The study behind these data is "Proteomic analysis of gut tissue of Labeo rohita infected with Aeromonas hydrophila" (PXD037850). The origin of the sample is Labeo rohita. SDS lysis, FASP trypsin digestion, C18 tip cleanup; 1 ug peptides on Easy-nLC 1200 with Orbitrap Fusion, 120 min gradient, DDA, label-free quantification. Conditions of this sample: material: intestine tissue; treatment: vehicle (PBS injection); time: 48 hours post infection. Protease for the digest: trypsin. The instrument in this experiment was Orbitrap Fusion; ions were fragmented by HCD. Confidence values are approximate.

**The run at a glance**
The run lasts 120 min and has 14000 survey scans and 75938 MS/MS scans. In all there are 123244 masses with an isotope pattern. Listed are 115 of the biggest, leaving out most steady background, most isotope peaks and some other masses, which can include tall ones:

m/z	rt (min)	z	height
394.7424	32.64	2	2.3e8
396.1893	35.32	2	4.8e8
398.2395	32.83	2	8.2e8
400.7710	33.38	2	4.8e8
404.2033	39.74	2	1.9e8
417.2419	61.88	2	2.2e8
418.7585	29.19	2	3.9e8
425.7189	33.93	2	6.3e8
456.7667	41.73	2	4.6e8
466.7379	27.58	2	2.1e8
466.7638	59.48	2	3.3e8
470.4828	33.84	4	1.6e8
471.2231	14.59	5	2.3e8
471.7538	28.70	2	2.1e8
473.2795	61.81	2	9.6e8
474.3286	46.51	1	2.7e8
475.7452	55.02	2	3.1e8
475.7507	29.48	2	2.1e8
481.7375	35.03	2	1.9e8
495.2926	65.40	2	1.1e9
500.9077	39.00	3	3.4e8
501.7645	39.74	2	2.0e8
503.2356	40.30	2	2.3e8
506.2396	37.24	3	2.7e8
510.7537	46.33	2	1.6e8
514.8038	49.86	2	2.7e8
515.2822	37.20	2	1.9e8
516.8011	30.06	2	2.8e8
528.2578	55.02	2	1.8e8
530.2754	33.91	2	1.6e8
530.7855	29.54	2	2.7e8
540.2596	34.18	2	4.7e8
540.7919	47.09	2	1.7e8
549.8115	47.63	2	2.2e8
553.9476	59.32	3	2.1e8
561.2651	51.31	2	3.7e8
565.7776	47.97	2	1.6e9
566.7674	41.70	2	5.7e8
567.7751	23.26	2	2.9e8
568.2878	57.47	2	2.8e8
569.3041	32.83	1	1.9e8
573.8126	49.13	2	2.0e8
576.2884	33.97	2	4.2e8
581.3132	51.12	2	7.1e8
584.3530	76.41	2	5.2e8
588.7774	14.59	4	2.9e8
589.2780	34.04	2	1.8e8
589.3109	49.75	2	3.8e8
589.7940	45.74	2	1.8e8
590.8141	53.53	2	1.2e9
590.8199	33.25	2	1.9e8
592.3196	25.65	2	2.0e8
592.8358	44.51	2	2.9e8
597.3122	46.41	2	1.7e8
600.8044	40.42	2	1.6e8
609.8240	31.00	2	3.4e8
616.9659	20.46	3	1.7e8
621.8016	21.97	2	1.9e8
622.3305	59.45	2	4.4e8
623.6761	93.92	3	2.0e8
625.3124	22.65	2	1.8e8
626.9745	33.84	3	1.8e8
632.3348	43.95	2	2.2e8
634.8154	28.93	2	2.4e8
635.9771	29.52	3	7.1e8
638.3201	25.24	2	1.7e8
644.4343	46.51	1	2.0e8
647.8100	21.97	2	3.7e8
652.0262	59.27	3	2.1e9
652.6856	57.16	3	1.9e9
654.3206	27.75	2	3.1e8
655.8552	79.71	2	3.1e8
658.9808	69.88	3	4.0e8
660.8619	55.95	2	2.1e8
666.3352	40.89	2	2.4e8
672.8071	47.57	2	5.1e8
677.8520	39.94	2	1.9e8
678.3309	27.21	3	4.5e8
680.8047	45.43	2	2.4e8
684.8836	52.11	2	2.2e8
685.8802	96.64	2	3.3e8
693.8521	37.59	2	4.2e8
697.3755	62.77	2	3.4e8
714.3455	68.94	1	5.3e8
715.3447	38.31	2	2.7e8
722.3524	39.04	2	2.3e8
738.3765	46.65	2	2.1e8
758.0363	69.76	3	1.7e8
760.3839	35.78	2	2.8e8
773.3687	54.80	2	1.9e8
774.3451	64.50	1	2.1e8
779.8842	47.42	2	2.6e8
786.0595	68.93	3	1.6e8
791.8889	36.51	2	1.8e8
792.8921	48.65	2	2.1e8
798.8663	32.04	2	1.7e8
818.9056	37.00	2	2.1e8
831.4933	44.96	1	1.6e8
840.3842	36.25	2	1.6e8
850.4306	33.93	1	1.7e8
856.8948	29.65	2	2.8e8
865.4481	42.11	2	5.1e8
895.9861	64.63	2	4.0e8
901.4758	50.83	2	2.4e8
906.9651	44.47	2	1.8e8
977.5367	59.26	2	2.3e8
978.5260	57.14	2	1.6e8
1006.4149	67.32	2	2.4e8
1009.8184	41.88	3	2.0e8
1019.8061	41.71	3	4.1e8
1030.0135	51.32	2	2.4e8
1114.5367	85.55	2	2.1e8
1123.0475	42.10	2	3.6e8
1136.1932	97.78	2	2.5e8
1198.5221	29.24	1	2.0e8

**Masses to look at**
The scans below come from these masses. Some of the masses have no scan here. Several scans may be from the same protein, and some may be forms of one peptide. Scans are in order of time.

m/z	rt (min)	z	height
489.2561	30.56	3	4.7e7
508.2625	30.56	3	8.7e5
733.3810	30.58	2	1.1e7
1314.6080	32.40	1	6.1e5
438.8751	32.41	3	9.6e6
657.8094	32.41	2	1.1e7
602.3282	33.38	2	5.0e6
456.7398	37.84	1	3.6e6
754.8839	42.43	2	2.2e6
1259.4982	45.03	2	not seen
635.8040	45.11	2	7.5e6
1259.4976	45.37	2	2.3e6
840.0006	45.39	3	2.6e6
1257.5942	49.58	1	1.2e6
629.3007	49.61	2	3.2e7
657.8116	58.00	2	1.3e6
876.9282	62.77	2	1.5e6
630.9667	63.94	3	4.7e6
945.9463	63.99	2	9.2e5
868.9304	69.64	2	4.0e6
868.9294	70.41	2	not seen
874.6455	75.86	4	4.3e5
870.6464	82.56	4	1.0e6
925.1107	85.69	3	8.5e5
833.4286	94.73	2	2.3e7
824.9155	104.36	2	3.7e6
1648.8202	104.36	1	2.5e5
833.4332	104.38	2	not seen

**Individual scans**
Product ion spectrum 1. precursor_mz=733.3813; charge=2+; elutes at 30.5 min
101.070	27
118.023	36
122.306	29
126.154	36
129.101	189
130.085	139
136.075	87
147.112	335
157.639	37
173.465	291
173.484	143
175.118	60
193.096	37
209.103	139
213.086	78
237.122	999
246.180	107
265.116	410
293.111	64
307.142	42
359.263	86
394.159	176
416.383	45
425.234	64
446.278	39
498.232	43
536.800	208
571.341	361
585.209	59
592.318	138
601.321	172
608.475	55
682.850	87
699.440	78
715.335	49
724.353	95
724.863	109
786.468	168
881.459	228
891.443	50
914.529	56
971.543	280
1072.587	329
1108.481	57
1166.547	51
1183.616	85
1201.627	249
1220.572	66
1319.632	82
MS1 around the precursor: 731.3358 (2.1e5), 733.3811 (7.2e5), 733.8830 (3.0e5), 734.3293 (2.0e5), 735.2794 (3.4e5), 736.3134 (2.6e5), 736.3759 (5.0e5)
Annotation:
ion	m/z
y1	147.112
y2	246.180
y3	359.263
y5	571.341
y6	699.440
y7	786.468
y8	914.529
y9	971.543
y10	1072.587
y10(2+)	536.800
y11	1201.627
y11(2+)	601.321
y12(2+)	682.850
b2	265.116
b3	394.159
b11	1220.572
b12	1319.632
y1-H2O	129.101
y1-NH3	130.085
y11-H2O	1183.616
y11-H2O(2+)	592.318
a2	237.122
precursor-NH3(2+)	724.863
PD internal	213.086
YE internal	293.111
PDLV internal	425.234
Imm-Q	101.070
Imm-Y	136.075
Top candidate: TYETGQSKPDLVK 99%
Protein: a variant or close relative of Serotransferrin (H4Q32_003929, A0ABQ8MX81)

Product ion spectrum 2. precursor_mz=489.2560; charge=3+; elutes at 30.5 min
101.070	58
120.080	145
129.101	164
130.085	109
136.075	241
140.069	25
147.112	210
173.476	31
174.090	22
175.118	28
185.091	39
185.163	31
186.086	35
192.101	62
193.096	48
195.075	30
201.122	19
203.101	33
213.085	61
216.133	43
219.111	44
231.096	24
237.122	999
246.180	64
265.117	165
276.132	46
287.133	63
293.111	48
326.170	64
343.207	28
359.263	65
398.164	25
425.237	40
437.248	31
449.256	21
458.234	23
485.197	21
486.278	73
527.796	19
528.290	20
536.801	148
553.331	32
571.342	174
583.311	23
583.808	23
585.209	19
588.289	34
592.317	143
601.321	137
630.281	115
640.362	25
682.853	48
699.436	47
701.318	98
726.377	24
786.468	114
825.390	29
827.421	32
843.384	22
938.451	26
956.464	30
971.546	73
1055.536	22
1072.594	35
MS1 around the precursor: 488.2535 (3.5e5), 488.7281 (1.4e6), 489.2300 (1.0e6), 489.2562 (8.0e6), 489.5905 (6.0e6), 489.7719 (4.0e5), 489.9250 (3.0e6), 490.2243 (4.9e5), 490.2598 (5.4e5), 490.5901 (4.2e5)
Same neutral mass as scan 1, in a different charge state and at about the same time. The peaks in common include that scan's y5, y6, y7, y9, y10, y10(2+), y11(2+) and y12(2+).
Annotation:
ion	m/z
y1	147.112
y2	246.180
y3	359.263
y5	571.342
y6	699.436
y7	786.468
y9	971.546
y9(2+)	486.278
y10	1072.594
y10(2+)	536.801
y11(2+)	601.321
y12(2+)	682.853
b2	265.117
y1-H2O	129.101
y1-NH3	130.085
y5-H2O	553.331
y8-NH3(2+)	449.256
y10-H2O(2+)	527.796
y10-NH3(2+)	528.290
y11-H2O(2+)	592.317
a2	237.122
PD-CO internal	185.091
GQ internal	186.086
ET-CO internal	203.101
PD internal	213.085
SK internal	216.133
ET internal	231.096
TGQ internal	287.133
YE internal	293.111
PDL internal	326.170
PDLV internal	425.237
Imm-Q	101.070
Imm-Y	136.075
Top candidate: TYETGQSKPDLVK 99%
Protein: a variant or close relative of Serotransferrin (H4Q32_003929, A0ABQ8MX81)

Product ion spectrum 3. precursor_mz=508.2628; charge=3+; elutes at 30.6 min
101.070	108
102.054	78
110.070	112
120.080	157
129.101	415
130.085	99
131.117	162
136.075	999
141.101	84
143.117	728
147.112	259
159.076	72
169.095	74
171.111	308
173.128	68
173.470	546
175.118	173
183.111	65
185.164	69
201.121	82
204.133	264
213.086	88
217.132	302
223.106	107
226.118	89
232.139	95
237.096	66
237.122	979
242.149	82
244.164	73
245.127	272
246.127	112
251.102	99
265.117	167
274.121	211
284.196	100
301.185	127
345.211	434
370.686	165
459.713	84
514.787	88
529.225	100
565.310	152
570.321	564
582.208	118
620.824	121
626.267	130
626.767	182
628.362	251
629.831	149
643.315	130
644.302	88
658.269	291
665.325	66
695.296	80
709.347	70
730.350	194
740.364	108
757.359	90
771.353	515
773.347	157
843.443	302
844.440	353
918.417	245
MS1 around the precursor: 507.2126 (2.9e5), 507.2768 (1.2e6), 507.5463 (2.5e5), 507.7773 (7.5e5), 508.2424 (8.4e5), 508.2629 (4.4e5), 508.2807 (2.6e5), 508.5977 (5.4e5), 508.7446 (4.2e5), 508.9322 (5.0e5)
Annotation:
ion	m/z
y1	147.112
y5	628.362
y9(2+)	514.787
y10(2+)	565.310
y11(2+)	629.831
b2	265.117
y1-H2O	129.101
y1-NH3	130.085
y11-H2O(2+)	620.824
a2	237.122
Imm-Q	101.070
Imm-E	102.054
Imm-Y	136.075
Top candidate: TYETGQSKPD[Carbamidomethyl]LVK 35%
Protein: a variant or close relative of Serotransferrin (H4Q32_003929, A0ABQ8MX81), if the peptide is right

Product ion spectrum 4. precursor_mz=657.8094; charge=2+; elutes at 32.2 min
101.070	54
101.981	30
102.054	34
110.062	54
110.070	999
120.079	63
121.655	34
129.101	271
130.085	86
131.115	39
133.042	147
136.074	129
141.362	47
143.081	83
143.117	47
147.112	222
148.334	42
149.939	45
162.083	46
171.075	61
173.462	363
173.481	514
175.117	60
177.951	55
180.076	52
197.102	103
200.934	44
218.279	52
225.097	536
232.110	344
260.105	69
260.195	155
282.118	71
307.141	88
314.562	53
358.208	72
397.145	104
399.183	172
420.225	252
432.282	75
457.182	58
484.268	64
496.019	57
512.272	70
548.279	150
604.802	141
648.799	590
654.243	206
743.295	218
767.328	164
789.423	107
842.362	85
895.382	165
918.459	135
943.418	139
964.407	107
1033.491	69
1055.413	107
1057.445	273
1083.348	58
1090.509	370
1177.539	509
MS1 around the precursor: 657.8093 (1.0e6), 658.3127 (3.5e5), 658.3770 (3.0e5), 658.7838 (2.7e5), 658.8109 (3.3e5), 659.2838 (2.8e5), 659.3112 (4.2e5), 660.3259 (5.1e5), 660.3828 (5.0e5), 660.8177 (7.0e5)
Annotation:
ion	m/z
y1	147.112
y2	260.195
y3	420.225
y4	548.279
y7	789.423
y8	918.459
y9	1033.491
y10	1090.509
y11	1177.539
b2	225.097
b3	282.118
b4	397.145
b7	654.243
b8	767.328
b9	895.382
b10	1055.413
y1-H2O	129.101
y1-NH3	130.085
a2	197.102
precursor-H2O(2+)	648.799
Imm-Q	101.070
Imm-E	102.054
Imm-H	110.070
Imm-C(cam)	133.042
Top candidate: HSGDEGALQC[Carbamidomethyl]LK 99%
Protein: Serotransferrin (H4Q32_003929, A0ABQ8MX81)

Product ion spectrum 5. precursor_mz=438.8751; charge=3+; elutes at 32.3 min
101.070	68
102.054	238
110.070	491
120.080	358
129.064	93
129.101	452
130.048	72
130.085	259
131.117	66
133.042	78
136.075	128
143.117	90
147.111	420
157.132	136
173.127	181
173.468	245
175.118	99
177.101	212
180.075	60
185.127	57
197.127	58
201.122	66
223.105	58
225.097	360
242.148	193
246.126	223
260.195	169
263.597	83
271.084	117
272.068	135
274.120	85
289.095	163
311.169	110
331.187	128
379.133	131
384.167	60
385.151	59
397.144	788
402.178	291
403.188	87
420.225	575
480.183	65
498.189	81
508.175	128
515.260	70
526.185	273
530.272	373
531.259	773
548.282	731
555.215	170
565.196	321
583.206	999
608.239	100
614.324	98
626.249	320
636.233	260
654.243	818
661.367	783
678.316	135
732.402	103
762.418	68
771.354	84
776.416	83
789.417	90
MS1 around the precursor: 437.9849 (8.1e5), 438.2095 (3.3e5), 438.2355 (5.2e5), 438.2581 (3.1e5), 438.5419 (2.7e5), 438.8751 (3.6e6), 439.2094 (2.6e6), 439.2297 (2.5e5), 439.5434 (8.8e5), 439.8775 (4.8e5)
The same neutral mass as scan 4, at another charge and at about the same time. Recurring here: scan 4's b2, b4, b7, y1, y2, y3, y4 and y7.
Annotation:
ion	m/z
y1	147.111
y2	260.195
y3	420.225
y4	548.282
y5	661.367
y5(2+)	331.187
y6	732.402
y7	789.417
b2	225.097
b4	397.144
b5	526.185
b5(2+)	263.597
b6	583.206
b7	654.243
b8(2+)	384.167
y1-H2O	129.101
y1-NH3	130.085
y4-H2O	530.272
y4-NH3	531.259
b4-H2O	379.133
b5-H2O	508.175
b6-H2O	565.196
b7-H2O	636.233
a5	498.189
a6	555.215
a7	626.249
GA internal	129.064
AL-CO internal	157.132
AL internal	185.127
LQ internal	242.148
C[Carbamidomethyl]L-CO internal	246.126
C[Carbamidomethyl]L internal	274.120
QC[Carbamidomethyl] internal	289.095
LQC[Carbamidomethyl] internal	402.178
LQC[Carbamidomethyl]L internal	515.260
Imm-Q	101.070
Imm-E	102.054
Imm-H	110.070
Imm-C(cam)	133.042
Top candidate: HSGDEGALQC[Carbamidomethyl]LK 99%
Protein: Serotransferrin (H4Q32_003929, A0ABQ8MX81)

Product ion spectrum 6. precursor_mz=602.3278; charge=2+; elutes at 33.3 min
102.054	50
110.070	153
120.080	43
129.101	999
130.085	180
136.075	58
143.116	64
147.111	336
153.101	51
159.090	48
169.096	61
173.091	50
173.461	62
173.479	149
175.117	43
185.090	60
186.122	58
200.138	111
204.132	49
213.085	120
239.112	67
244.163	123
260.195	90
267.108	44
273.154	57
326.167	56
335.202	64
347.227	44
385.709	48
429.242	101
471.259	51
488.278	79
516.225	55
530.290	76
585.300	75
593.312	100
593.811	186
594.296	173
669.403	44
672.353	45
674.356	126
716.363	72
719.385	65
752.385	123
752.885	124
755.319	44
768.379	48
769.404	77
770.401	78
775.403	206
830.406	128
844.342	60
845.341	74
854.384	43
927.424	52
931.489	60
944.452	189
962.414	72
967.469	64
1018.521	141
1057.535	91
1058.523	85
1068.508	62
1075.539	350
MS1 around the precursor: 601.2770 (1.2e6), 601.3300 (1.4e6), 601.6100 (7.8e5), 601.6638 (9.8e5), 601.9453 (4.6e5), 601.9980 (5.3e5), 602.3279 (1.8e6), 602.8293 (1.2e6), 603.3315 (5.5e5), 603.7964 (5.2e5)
Annotation:
ion	m/z
y1	147.111
y2	260.195
y4	488.278
y5	674.356
y6	775.403
y8	931.489
y9	1018.521
y10	1075.539
b2	186.122
b3	273.154
b5	429.242
b6	530.290
b7	716.363
b8	830.406
b9	944.452
b10	1057.535
y1-H2O	129.101
y1-NH3	130.085
y10-NH3	1058.523
b2-NH3	169.096
b9-NH3	927.424
precursor-H2O(2+)	593.312
precursor-NH3(2+)	593.811
Imm-W	159.090
Top candidate: KGSGVTWNNLK 99%
Protein: a variant or close relative of Serotransferrin (H4Q32_003929, A0ABQ8MX81)
Apparently also in the isolation window: HTIVGDYTDGK (2+), giving y2 204.132, b2 239.112, y7 755.319, y8 854.384, y9 967.469, y10 1068.508

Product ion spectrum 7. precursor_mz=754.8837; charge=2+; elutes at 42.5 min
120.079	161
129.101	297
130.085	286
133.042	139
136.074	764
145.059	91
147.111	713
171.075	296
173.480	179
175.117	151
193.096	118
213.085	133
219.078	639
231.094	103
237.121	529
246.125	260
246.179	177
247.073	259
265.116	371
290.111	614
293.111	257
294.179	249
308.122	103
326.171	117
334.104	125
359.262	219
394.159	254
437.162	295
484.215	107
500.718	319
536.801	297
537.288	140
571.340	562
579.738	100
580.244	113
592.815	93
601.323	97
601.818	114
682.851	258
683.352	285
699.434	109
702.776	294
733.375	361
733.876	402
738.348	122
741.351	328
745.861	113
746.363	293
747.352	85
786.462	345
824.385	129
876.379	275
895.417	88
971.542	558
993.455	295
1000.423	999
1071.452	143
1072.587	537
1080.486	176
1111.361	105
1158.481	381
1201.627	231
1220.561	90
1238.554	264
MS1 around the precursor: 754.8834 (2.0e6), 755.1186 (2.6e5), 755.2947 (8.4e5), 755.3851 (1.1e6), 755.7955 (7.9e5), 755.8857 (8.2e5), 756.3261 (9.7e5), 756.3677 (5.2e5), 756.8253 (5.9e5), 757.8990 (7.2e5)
Against scan 1, the neutral mass is about 43.00 Da heavier. Shared peaks include scan 1's y6, y7, y9, y10, y10(2+), y11, y11(2+) and y12(2+). Shifted by that mass: scan 1's b2 to 308.122, b3 to 437.162.
Annotation:
ion	m/z
y1	147.111
y2	246.179
y3	359.262
y5	571.340
y6	699.434
y7	786.462
y9	971.542
y10	1072.587
y10(2+)	536.801
y11	1201.627
y11(2+)	601.323
y12(2+)	682.851
b1	145.059
b2	308.122
b3	437.162
y1-H2O	129.101
y1-NH3	130.085
b2-H2O	290.111
precursor-NH3(2+)	746.363
PDL internal	326.171
YET internal	394.159
Imm-Y	136.074
y12(2+) iso1	683.352
Top candidate: [Carbamyl]-TYETGQSKPDLVK 90%
Protein: a variant or close relative of Serotransferrin (H4Q32_003929, A0ABQ8MX81)

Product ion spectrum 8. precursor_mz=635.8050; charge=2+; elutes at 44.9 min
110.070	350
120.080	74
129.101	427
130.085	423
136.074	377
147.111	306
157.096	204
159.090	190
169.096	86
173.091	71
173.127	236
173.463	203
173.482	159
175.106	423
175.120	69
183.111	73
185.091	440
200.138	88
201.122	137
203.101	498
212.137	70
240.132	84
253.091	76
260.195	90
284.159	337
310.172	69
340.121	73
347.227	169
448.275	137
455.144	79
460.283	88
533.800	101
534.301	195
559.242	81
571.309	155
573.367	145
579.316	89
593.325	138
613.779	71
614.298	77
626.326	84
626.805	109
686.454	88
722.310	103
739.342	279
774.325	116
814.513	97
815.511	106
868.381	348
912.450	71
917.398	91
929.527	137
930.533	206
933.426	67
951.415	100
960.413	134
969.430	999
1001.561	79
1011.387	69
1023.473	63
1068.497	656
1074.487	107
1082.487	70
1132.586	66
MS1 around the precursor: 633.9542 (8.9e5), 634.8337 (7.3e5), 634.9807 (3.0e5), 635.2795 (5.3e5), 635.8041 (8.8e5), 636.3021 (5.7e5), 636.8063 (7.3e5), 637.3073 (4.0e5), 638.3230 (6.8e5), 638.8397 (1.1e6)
Annotation:
ion	m/z
y1	147.111
y2	260.195
y3	347.227
y4	448.275
y5	579.316
y6	739.342
y7	868.381
y8	969.430
y9	1068.497
b2	203.101
y1-H2O	129.101
y1-NH3	130.085
y6-NH3	722.310
y8-H2O	951.415
b2-H2O	185.091
b3-H2O	284.159
a2	175.106
TV-CO internal	173.127
TV-H2O internal	183.111
TV internal	201.122
Top candidate: TTVTEC[Carbamidomethyl]MTSIK 99%
Protein: Serotransferrin (H4Q32_003929, A0ABQ8MX81)
Apparently also in the isolation window: SDHDQIIATLR (2+), giving b3 340.121, y4 460.283, y5 573.367, y6 686.454, y7 814.513

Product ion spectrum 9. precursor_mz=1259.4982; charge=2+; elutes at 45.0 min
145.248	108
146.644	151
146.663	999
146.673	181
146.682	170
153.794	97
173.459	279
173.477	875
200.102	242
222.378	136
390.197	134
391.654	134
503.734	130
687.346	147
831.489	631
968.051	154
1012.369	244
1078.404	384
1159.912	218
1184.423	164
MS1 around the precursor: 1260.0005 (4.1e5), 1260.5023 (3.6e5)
Annotation:
ion	m/z
y3	390.197
y8	1012.369
y10	1184.423
y18(2+)	1078.404
b2	200.102
b6	687.346
Top candidate: AQYPNLC[Carbamidomethyl]QAC[Carbamidomethyl]QGDC[Carbamidomethyl]SC[Carbamidomethyl]SQNEK 90%
Protein: Serotransferrin (H4Q32_003929, A0ABQ8MX81)

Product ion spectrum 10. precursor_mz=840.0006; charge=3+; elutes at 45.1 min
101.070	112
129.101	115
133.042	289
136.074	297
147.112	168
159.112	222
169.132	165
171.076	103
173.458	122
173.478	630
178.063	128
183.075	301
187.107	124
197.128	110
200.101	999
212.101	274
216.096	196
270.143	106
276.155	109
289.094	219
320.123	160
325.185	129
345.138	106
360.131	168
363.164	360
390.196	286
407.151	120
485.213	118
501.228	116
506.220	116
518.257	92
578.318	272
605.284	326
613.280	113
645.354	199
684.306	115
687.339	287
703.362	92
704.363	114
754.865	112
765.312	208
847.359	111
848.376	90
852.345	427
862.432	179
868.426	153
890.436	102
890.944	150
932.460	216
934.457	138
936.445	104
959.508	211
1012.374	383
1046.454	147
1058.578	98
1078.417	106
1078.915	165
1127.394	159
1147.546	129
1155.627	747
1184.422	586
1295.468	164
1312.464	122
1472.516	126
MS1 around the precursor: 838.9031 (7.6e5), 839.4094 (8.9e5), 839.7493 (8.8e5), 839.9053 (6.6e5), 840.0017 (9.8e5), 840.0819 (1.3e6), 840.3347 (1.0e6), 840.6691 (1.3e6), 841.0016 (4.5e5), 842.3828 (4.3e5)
The same neutral mass as scan 9, at another charge and at about the same time. Shared peaks include scan 9's b2, b6, y3, y8, y10 and y18(2+).
Annotation:
ion	m/z
y1	147.112
y2	276.155
y3	390.196
y4	518.257
y5	605.284
y6	765.312
y7	852.345
y8	1012.374
y9	1127.394
y10	1184.422
y11	1312.464
y12	1472.516
y18(2+)	1078.417
b2	200.101
b3	363.164
b6	687.339
b7	847.359
b9	1046.454
y1-H2O	129.101
y4-NH3	501.228
y11-NH3	1295.468
b2-NH3	183.075
PN internal	212.101
SQ internal	216.096
C[Carbamidomethyl]Q internal	289.094
PNL internal	325.185
C[Carbamidomethyl]QA internal	360.131
PNLC[Carbamidomethyl] internal	485.213
PNLC[Carbamidomethyl]QA internal	684.306
Imm-Q	101.070
Imm-C(cam)	133.042
Imm-Y	136.074
y18(2+) iso1	1078.915
Top candidate: AQYPNLC[Carbamidomethyl]QAC[Carbamidomethyl]QGDC[Carbamidomethyl]SC[Carbamidomethyl]SQNEK 99%
Protein: Serotransferrin (H4Q32_003929, A0ABQ8MX81)

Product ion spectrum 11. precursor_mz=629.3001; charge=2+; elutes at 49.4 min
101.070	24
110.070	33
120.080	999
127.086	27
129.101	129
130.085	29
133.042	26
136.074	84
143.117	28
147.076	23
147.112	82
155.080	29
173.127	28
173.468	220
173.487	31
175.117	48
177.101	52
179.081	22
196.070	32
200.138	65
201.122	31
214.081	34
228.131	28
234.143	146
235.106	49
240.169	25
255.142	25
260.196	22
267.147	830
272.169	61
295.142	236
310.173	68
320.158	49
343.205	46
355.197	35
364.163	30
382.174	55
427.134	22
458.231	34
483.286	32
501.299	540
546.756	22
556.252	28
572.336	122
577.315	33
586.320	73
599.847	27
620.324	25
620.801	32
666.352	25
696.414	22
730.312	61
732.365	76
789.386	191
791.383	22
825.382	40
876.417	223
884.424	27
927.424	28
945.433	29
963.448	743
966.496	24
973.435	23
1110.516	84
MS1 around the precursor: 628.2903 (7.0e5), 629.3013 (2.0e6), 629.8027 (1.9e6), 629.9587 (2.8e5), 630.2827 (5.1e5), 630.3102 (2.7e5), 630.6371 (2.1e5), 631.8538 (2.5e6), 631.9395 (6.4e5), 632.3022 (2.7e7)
Annotation:
ion	m/z
y1	147.112
y2	234.143
y5	501.299
y6	572.336
y7	732.365
y8	789.386
y9	876.417
y10	963.448
y11	1110.516
b2	295.142
b3	382.174
y1-H2O	129.101
y1-NH3	130.085
y5-H2O	483.286
y10-H2O	945.433
y11-H2O(2+)	546.756
b3-H2O	364.163
a2	267.147
PG-CO internal	127.086
PG internal	155.080
IS-CO internal	173.127
IS internal	201.122
FS internal	235.106
PGIS internal	355.197
Imm-F	120.080
Imm-C(cam)	133.042
Top candidate: FFSSGC[Carbamidomethyl]APGISK 99%
Protein: Serotransferrin (H4Q32_003929, A0ABQ8MX81)

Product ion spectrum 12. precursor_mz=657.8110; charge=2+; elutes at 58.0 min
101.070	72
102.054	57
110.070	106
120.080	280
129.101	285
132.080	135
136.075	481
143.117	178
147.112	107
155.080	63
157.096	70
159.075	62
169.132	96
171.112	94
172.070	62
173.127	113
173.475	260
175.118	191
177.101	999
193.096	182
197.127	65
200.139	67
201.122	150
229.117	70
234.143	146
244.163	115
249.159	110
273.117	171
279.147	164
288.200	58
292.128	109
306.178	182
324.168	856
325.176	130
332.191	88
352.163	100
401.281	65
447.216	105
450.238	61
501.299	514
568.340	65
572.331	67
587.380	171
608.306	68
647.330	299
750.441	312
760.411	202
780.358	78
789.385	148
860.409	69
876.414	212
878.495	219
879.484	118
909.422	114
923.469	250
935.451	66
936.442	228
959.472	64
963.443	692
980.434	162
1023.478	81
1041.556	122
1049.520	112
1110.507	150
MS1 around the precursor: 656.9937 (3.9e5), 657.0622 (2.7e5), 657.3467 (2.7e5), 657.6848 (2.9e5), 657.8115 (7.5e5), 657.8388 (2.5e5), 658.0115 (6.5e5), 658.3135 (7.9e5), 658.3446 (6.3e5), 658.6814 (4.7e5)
Compared with scan 11, this peptide measures about 57.02 Da heavier. The peaks in common include scan 11's y1, y2, y5, y6, y8, y9, y10 and y11. Moved by the same mass: scan 11's b2 to 352.163.
Annotation:
ion	m/z
y1	147.112
y2	234.143
y5	501.299
y6	572.331
y8	789.385
y9	876.414
y10	963.443
y11	1110.507
b2	352.163
y1-H2O	129.101
a1	177.101
a2	324.168
Imm-F	120.080
Top candidate: [Carbamidomethyl]-FFSSGC[Carbamidomethyl]APGISK 85%
Protein: Serotransferrin (H4Q32_003929, A0ABQ8MX81)

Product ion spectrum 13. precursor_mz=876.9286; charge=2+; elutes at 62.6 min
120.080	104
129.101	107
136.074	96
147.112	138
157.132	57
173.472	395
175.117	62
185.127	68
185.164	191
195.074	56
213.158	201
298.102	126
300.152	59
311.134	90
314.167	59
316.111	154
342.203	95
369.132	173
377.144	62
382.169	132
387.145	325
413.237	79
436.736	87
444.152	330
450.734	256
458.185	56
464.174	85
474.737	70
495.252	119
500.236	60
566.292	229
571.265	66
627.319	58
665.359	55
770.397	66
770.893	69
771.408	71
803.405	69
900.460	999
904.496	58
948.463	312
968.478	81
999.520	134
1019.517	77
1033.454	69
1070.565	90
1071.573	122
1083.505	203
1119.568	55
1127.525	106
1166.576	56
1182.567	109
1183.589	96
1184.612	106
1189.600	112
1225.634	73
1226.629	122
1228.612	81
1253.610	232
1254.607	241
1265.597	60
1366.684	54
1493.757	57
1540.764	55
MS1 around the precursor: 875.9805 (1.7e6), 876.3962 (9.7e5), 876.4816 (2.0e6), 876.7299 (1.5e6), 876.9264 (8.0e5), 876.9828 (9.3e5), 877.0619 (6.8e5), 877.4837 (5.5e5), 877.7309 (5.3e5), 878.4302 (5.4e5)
Annotation:
ion	m/z
y1	147.112
y5	627.319
y9	968.478
y10	1083.505
y11	1182.567
y12	1253.610
y13	1366.684
b3	316.111
b4	387.145
b5	500.236
b6	571.265
y1-H2O	129.101
y16-H2O(2+)	803.405
b3-H2O	298.102
b4-H2O	369.132
DAI internal	300.152
Imm-Y	136.074
y12 iso1	1254.607
Top candidate: EADAIAVDGGQVYM[Oxidation]AVK 99%
Protein: a variant or close relative of Serotransferrin (H4Q32_003929, A0ABQ8MX81)

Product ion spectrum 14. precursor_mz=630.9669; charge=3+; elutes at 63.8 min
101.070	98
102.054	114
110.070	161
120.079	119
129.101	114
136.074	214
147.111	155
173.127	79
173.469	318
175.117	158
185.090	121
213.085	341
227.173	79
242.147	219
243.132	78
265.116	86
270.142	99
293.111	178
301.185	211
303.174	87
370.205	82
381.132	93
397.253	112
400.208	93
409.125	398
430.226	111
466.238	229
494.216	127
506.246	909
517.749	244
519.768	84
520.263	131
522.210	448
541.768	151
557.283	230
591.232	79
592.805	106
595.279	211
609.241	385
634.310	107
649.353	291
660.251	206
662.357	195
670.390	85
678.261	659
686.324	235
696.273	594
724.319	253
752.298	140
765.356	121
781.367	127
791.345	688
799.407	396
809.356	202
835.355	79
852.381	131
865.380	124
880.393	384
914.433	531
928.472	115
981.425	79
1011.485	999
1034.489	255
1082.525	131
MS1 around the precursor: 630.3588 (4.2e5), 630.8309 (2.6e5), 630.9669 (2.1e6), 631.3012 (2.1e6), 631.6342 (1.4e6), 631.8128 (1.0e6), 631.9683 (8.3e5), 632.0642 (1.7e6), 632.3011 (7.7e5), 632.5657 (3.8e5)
Annotation:
ion	m/z
y1	147.111
y3	397.253
y4	557.283
y5	686.324
y6	799.407
y6(2+)	400.208
y7	914.433
y8	1011.485
y8(2+)	506.246
y9	1082.525
y9(2+)	541.768
b3	409.125
b4	522.210
b5	609.241
b6	696.273
b7	809.356
b8	880.393
y1-H2O	129.101
b5-H2O	591.232
b6-H2O	678.261
b7-H2O	791.345
a3	381.132
a4	494.216
PD-CO internal	185.090
PD internal	213.085
LE internal	243.132
PDLEC[Carbamidomethyl]H internal	752.298
Imm-E	102.054
Imm-H	110.070
Top candidate: C[Carbamidomethyl]Q[Ammonia-loss]HLSSIAPDLEC[Carbamidomethyl]HLK 75%
Protein: Serotransferrin (H4Q32_003929, A0ABQ8MX81), if the peptide is right

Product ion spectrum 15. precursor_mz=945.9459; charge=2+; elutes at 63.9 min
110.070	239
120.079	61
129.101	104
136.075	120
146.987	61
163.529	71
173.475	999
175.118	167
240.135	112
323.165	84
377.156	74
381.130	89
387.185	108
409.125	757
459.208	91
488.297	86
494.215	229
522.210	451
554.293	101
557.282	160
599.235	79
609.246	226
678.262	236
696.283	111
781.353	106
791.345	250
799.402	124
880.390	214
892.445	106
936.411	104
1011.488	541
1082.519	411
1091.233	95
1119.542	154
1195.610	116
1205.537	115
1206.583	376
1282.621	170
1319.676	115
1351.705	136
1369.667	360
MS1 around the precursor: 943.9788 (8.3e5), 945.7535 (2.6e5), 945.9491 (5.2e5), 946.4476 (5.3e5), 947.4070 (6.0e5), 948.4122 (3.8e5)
Annotation:
ion	m/z
y4	557.282
y6	799.402
y8	1011.488
y9	1082.519
y10	1195.610
y11	1282.621
y12	1369.667
b3	409.125
b4	522.210
b5	609.246
b6	696.283
b8	880.390
b11	1205.537
y1-H2O	129.101
b6-H2O	678.262
b7-H2O	791.345
a3	381.130
a4	494.215
Imm-H	110.070
Top candidate: C[Carbamidomethyl]Q[Ammonia-loss]HLSSIAPDLEC[Carbamidomethyl]HLK 75%
Protein: Serotransferrin (H4Q32_003929, A0ABQ8MX81), if the peptide is right

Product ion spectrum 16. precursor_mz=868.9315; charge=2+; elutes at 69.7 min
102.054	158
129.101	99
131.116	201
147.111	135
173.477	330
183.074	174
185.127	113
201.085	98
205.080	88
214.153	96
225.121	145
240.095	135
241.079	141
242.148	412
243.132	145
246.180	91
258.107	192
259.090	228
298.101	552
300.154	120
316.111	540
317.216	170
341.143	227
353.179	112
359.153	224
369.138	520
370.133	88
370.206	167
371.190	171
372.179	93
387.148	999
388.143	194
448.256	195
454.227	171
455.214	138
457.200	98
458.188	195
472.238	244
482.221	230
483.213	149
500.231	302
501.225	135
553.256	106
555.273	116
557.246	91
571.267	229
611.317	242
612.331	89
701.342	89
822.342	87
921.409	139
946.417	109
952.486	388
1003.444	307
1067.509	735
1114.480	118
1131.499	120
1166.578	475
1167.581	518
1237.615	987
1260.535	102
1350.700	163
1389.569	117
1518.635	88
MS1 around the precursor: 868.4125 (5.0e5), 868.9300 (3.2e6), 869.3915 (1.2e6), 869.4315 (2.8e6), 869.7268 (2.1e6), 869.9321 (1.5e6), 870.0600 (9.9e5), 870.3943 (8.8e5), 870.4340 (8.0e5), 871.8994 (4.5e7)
Against scan 13, this peptide measures about 15.99 Da lighter. The peaks in common include scan 13's b3, b4, b5, b6 and y1. Shifted by that mass: that scan's y5 to 611.317, y9 to 952.486, y10 to 1067.509, y11 to 1166.578, y12 to 1237.615.
Annotation:
ion	m/z
y1	147.111
y2	246.180
y3	317.216
y4	448.256
y5	611.317
y9	952.486
y10	1067.509
y11	1166.578
y12	1237.615
y13	1350.700
b2	201.085
b3	316.111
b4	387.148
b5	500.231
b6	571.267
y1-H2O	129.101
b2-H2O	183.074
b3-H2O	298.101
b4-H2O	369.138
b5-H2O	482.221
b6-H2O	553.256
a1	102.054
a4	359.153
a5	472.238
AI internal	185.127
ADA internal	258.107
DAI internal	300.154
ADAI internal	371.190
y11 iso1	1167.581
Top candidate: EADAIAVDGGQVYMAVK 99%
Protein: a variant or close relative of Serotransferrin (H4Q32_003929, A0ABQ8MX81)

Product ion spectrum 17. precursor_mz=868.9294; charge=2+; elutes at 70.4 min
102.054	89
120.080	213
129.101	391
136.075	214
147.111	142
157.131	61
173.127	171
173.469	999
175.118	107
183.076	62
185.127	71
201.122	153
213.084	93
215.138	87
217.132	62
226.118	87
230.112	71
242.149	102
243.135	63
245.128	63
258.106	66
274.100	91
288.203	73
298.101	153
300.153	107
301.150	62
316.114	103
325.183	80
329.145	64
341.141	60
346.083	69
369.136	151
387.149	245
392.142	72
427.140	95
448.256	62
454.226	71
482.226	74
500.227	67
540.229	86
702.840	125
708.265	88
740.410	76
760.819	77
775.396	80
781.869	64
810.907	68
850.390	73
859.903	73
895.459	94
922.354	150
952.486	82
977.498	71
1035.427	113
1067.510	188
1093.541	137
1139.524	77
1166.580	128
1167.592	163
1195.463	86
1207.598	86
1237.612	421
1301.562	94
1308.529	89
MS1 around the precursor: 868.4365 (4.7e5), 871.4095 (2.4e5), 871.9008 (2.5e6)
Same precursor as scan 16. Recurring here: scan 16's b4, b5, y1, y4, y9, y10, y11 and y12.
Annotation:
ion	m/z
y1	147.111
y4	448.256
y8	895.459
y9	952.486
y10	1067.510
y11	1166.580
y12	1237.612
b3	316.114
b4	387.149
b5	500.227
y1-H2O	129.101
b2-H2O	183.076
b3-H2O	298.101
b4-H2O	369.136
b5-H2O	482.226
a1	102.054
ADA internal	258.106
DAI internal	300.153
VDGG internal	329.145
Imm-Y	136.075
y11 iso1	1167.592
Top candidate: EADAIAVDGGQVYMAVK 99%
Protein: a variant or close relative of Serotransferrin (H4Q32_003929, A0ABQ8MX81)

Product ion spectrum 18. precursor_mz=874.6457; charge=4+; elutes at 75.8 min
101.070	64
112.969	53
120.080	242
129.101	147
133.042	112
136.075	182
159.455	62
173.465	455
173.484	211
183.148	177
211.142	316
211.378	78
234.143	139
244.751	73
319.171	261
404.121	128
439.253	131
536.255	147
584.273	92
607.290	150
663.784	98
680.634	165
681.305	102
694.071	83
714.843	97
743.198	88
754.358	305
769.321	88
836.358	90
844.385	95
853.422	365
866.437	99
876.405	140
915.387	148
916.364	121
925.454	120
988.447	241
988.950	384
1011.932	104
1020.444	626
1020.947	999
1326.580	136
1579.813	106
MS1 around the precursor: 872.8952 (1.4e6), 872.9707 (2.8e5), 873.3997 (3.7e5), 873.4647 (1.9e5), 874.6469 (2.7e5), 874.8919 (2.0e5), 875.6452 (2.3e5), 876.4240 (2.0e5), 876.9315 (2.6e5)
Annotation:
ion	m/z
y3	319.171
y15(2+)	915.387
y17(2+)	1020.444
y17(3+)	680.634
b6	536.255
b7	607.290
b8	754.358
b9	853.422
y17-CH4SO(2+)	988.447
y17-NH3(2+)	1011.932
b13-NH3(2+)	663.784
C[Carbamidomethyl]QD internal	404.121
PLID internal	439.253
Imm-Q	101.070
Imm-F	120.080
Imm-C(cam)	133.042
Imm-Y	136.075
y17-CH4SO(2+) iso1	988.950
y17(2+) iso1	1020.947
Top candidate: GGHGQVAFVC[Carbamidomethyl]QDSIPLIDSQTYHLM[Oxidation]C[Carbamidomethyl]MDGSR 45% or GGHGQVAFVC[Carbamidomethyl]QDSIPLIDSQTYHLMC[Carbamidomethyl]M[Oxidation]DGSR 15%
The peaks do not settle the modification site.
Protein: Serotransferrin (H4Q32_003929, A0ABQ8MX81), if the peptide is right

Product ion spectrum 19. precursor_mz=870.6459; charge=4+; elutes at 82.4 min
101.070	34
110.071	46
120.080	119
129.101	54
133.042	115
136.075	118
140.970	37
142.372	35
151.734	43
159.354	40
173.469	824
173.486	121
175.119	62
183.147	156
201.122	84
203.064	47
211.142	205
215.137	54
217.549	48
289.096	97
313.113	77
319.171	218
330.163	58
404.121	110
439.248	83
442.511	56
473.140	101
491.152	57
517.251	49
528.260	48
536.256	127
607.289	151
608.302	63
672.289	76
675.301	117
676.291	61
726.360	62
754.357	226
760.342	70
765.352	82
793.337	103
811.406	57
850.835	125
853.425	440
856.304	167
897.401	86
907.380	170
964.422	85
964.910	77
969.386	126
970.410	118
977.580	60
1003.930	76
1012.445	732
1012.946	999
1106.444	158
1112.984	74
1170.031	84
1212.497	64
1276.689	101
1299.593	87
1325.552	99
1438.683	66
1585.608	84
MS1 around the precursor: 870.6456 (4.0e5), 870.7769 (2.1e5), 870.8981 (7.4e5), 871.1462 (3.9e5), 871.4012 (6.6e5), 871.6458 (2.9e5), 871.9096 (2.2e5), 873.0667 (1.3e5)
Annotation:
ion	m/z
y1	175.119
y3	319.171
y7	856.304
y8	969.386
y9	1106.444
y14(2+)	850.835
y15(2+)	907.380
y17(2+)	1012.445
y17(3+)	675.301
b6	536.256
b7	607.289
b8	754.357
b9	853.425
b13(2+)	672.289
y17-NH3(2+)	1003.930
b13-H2O	1325.552
a8	726.360
IP-CO internal	183.147
SI internal	201.122
DS internal	203.064
IP internal	211.142
C[Carbamidomethyl]Q internal	289.096
C[Carbamidomethyl]QD internal	404.121
PLID internal	439.248
C[Carbamidomethyl]QDS internal	491.152
Imm-Q	101.070
Imm-H	110.071
Imm-F	120.080
Imm-C(cam)	133.042
Imm-Y	136.075
y17(2+) iso1	1012.946
Top candidate: GGHGQVAFVC[Carbamidomethyl]QDSIPLIDSQTYHLMC[Carbamidomethyl]MDGSR 99%
Protein: Serotransferrin (H4Q32_003929, A0ABQ8MX81)

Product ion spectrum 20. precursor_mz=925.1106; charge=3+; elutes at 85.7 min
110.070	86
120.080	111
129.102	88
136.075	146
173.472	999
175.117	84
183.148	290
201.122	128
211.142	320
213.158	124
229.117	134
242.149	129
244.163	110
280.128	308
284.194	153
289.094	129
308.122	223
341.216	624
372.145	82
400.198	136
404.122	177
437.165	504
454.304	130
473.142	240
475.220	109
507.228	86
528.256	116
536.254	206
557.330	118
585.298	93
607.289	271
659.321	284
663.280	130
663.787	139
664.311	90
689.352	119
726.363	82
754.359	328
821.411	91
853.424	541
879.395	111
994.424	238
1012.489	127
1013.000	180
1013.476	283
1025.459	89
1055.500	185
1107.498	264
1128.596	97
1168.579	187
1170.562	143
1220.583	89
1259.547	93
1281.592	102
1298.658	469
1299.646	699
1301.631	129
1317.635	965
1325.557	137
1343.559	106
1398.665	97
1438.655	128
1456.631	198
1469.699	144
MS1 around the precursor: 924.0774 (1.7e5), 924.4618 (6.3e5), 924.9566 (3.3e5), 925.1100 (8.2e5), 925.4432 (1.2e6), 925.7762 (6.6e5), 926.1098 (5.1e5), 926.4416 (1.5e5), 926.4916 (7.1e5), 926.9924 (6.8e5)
Against scan 19, this peptide measures about 706.24 Da lighter. Shared peaks include scan 19's b6, b7, b8 and b9. Shifted by that mass, divided by the ion's charge: scan 19's y9 to 400.198 (y3 here), y17(2+) to 659.321 (y11(2+) here).
Annotation:
ion	m/z
y3	400.198
y5	664.311
y7	879.395
y8	994.424
y9	1107.498
y10	1220.583
y11	1317.635
y11(2+)	659.321
b6	536.254
b7	607.289
b8	754.359
b9	853.424
b10(2+)	507.228
b13	1343.559
b14	1456.631
b20(2+)	1055.500
y11-H2O	1299.646
b13-H2O	1325.557
b13-H2O(2+)	663.280
b13-NH3(2+)	663.787
b14-H2O	1438.655
a8	726.363
IP-CO internal	183.148
SI internal	201.122
IP internal	211.142
ID internal	229.117
C[Carbamidomethyl]Q internal	289.094
C[Carbamidomethyl]QD internal	404.122
Imm-H	110.070
Imm-F	120.080
Imm-Y	136.075
Top candidate: GGHGQVAFVC[Carbamidomethyl]QDSIPLIDSQTYHLM 99%
Protein: Serotransferrin (H4Q32_003929, A0ABQ8MX81)

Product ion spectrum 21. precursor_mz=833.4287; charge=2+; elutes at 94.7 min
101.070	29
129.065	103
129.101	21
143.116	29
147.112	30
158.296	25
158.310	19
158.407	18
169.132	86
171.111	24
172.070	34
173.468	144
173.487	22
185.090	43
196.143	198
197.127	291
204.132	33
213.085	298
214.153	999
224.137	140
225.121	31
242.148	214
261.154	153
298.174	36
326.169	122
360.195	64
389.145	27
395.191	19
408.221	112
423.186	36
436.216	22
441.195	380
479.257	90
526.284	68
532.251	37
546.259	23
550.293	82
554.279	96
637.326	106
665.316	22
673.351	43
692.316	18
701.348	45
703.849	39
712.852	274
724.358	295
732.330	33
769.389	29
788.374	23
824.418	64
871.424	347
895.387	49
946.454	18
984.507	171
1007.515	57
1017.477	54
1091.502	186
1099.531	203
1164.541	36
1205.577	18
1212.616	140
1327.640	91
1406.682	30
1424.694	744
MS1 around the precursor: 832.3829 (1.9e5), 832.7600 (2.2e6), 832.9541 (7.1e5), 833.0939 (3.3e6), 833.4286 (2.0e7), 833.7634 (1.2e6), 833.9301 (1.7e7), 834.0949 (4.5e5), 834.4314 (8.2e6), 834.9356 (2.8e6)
Annotation:
ion	m/z
y1	147.112
y2	204.132
y3	261.154
y4	408.221
y5	479.257
y6	550.293
y7	637.326
y8	724.358
y9	871.424
y9(2+)	436.216
y10	984.507
y11	1099.531
y12	1212.616
y13	1327.640
y14	1424.694
y14(2+)	712.852
y15(2+)	769.389
b2	242.148
y1-H2O	129.101
y14-H2O	1406.682
y14-H2O(2+)	703.849
b2-H2O	224.137
b2-NH3	225.121
a1	101.070
a2	214.153
precursor-H2O(2+)	824.418
PD-CO internal	185.090
PD internal	213.085
IPD internal	326.169
PDLD internal	441.195
PDLDL internal	554.279
PDLDLF internal	701.348
Top candidate: QIPDLDLFSSAAFGGK 99%
Protein: Serotransferrin (H4Q32_003929, A0ABQ8MX81)

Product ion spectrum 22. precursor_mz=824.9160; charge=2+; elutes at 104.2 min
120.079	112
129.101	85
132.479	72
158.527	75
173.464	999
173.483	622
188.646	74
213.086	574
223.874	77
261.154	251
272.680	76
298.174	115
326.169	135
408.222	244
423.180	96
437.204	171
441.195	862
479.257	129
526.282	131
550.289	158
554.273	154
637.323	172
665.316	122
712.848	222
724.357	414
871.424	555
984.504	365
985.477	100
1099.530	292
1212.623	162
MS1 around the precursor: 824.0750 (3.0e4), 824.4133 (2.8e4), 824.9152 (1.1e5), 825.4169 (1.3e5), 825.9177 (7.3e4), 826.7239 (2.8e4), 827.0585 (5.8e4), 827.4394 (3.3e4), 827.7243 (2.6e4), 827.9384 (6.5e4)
Compared with scan 21, this peptide measures about 17.03 Da lighter. Recurring here: that scan's y4, y5, y7, y8, y9, y10, y12 and y14(2+).
Annotation:
ion	m/z
y3	261.154
y4	408.222
y5	479.257
y7	637.323
y8	724.357
y9	871.424
y10	984.504
y12	1212.623
y14(2+)	712.848
b4	437.204
b5	550.289
b6	665.316
b10	1099.530
y1-H2O	129.101
PD internal	213.086
IPD internal	326.169
PDLD internal	441.195
PDLDL internal	554.273
Imm-F	120.079
Top candidate: [Gln->pyro-Glu]-QIPDLDLFSSAAFGGK 99%
Protein: Serotransferrin (H4Q32_003929, A0ABQ8MX81)

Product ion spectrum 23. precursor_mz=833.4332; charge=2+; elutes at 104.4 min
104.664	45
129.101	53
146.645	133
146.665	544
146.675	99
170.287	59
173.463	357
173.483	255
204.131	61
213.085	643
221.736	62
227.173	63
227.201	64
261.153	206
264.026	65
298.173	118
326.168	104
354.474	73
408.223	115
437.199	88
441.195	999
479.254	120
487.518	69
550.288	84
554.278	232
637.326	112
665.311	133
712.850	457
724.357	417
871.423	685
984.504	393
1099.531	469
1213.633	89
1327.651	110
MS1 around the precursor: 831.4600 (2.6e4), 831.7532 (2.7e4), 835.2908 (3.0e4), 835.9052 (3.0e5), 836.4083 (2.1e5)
Same precursor as scan 21, but 10 min later. Recurring here: scan 21's y6, y7, y8, y9, y10, y11, y13 and y14(2+).
Annotation:
ion	m/z
y2	204.131
y3	261.153
y4	408.223
y5	479.254
y6	550.288
y7	637.326
y8	724.357
y9	871.423
y10	984.504
y11	1099.531
y13	1327.651
y14(2+)	712.850
y1-H2O	129.101
b4-NH3	437.199
b6-NH3	665.311
PD internal	213.085
IPD internal	326.168
PDLD internal	441.195
PDLDL internal	554.278
Top candidate: QIPDLDLFSSAAFGGK 90%
Protein: Serotransferrin (H4Q32_003929, A0ABQ8MX81)

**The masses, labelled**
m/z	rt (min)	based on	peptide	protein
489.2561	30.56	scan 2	TYETGQSKPDLVK	a variant or close relative of Serotransferrin (A0ABQ8MX81)
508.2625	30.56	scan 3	TYETGQSKPD[Carbamidomethyl]LVK (only a guess)	a variant or close relative of Serotransferrin (A0ABQ8MX81), if the peptide is right
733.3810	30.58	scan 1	TYETGQSKPDLVK	a variant or close relative of Serotransferrin (A0ABQ8MX81)
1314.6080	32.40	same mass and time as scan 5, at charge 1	HSGDEGALQC[Carbamidomethyl]LK	Serotransferrin (A0ABQ8MX81)
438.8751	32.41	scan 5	HSGDEGALQC[Carbamidomethyl]LK	Serotransferrin (A0ABQ8MX81)
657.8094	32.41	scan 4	HSGDEGALQC[Carbamidomethyl]LK	Serotransferrin (A0ABQ8MX81)
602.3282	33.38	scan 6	KGSGVTWNNLK	a variant or close relative of Serotransferrin (A0ABQ8MX81)
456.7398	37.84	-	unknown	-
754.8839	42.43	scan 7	[Carbamyl]-TYETGQSKPDLVK	a variant or close relative of Serotransferrin (A0ABQ8MX81)
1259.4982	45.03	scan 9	AQYPNLC[Carbamidomethyl]QAC[Carbamidomethyl]QGDC[Carbamidomethyl]SC[Carbamidomethyl]SQNEK	Serotransferrin (A0ABQ8MX81)
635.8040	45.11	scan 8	TTVTEC[Carbamidomethyl]MTSIK	Serotransferrin (A0ABQ8MX81)
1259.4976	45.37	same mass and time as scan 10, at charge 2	AQYPNLC[Carbamidomethyl]QAC[Carbamidomethyl]QGDC[Carbamidomethyl]SC[Carbamidomethyl]SQNEK	Serotransferrin (A0ABQ8MX81)
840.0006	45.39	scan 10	AQYPNLC[Carbamidomethyl]QAC[Carbamidomethyl]QGDC[Carbamidomethyl]SC[Carbamidomethyl]SQNEK	Serotransferrin (A0ABQ8MX81)
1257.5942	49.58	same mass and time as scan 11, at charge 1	FFSSGC[Carbamidomethyl]APGISK	Serotransferrin (A0ABQ8MX81)
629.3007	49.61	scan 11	FFSSGC[Carbamidomethyl]APGISK	Serotransferrin (A0ABQ8MX81)
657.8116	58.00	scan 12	[Carbamidomethyl]-FFSSGC[Carbamidomethyl]APGISK	Serotransferrin (A0ABQ8MX81)
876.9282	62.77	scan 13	EADAIAVDGGQVYM[Oxidation]AVK	a variant or close relative of Serotransferrin (A0ABQ8MX81)
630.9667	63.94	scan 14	C[Carbamidomethyl]Q[Ammonia-loss]HLSSIAPDLEC[Carbamidomethyl]HLK (uncertain)	Serotransferrin (A0ABQ8MX81), if the peptide is right
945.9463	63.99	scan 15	C[Carbamidomethyl]Q[Ammonia-loss]HLSSIAPDLEC[Carbamidomethyl]HLK (uncertain)	Serotransferrin (A0ABQ8MX81), if the peptide is right
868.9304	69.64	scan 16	EADAIAVDGGQVYMAVK	a variant or close relative of Serotransferrin (A0ABQ8MX81)
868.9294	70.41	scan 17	EADAIAVDGGQVYMAVK	a variant or close relative of Serotransferrin (A0ABQ8MX81)
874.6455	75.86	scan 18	GGHGQVAFVC[Carbamidomethyl]QDSIPLIDSQTYHLM[Oxidation]C[Carbamidomethyl]MDGSR (only a guess)	Serotransferrin (A0ABQ8MX81), if the peptide is right
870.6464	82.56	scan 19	GGHGQVAFVC[Carbamidomethyl]QDSIPLIDSQTYHLMC[Carbamidomethyl]MDGSR	Serotransferrin (A0ABQ8MX81)
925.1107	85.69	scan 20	GGHGQVAFVC[Carbamidomethyl]QDSIPLIDSQTYHLM	Serotransferrin (A0ABQ8MX81)
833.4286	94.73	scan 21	QIPDLDLFSSAAFGGK	Serotransferrin (A0ABQ8MX81)
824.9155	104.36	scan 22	[Gln->pyro-Glu]-QIPDLDLFSSAAFGGK	Serotransferrin (A0ABQ8MX81)
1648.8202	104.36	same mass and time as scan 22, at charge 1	[Gln->pyro-Glu]-QIPDLDLFSSAAFGGK	Serotransferrin (A0ABQ8MX81)
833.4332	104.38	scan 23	QIPDLDLFSSAAFGGK	Serotransferrin (A0ABQ8MX81)

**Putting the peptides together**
- Scans 1, 2, 4, 5, 6, 7, 8, 9, 10, 11, 12, 13, 16, 17, 19, 20, 21, 22 and 23: 10 peptides of Serotransferrin (H4Q32_003929, A0ABQ8MX81) or of its close relatives. Scans 3, 14, 15 and 18 may belong here too.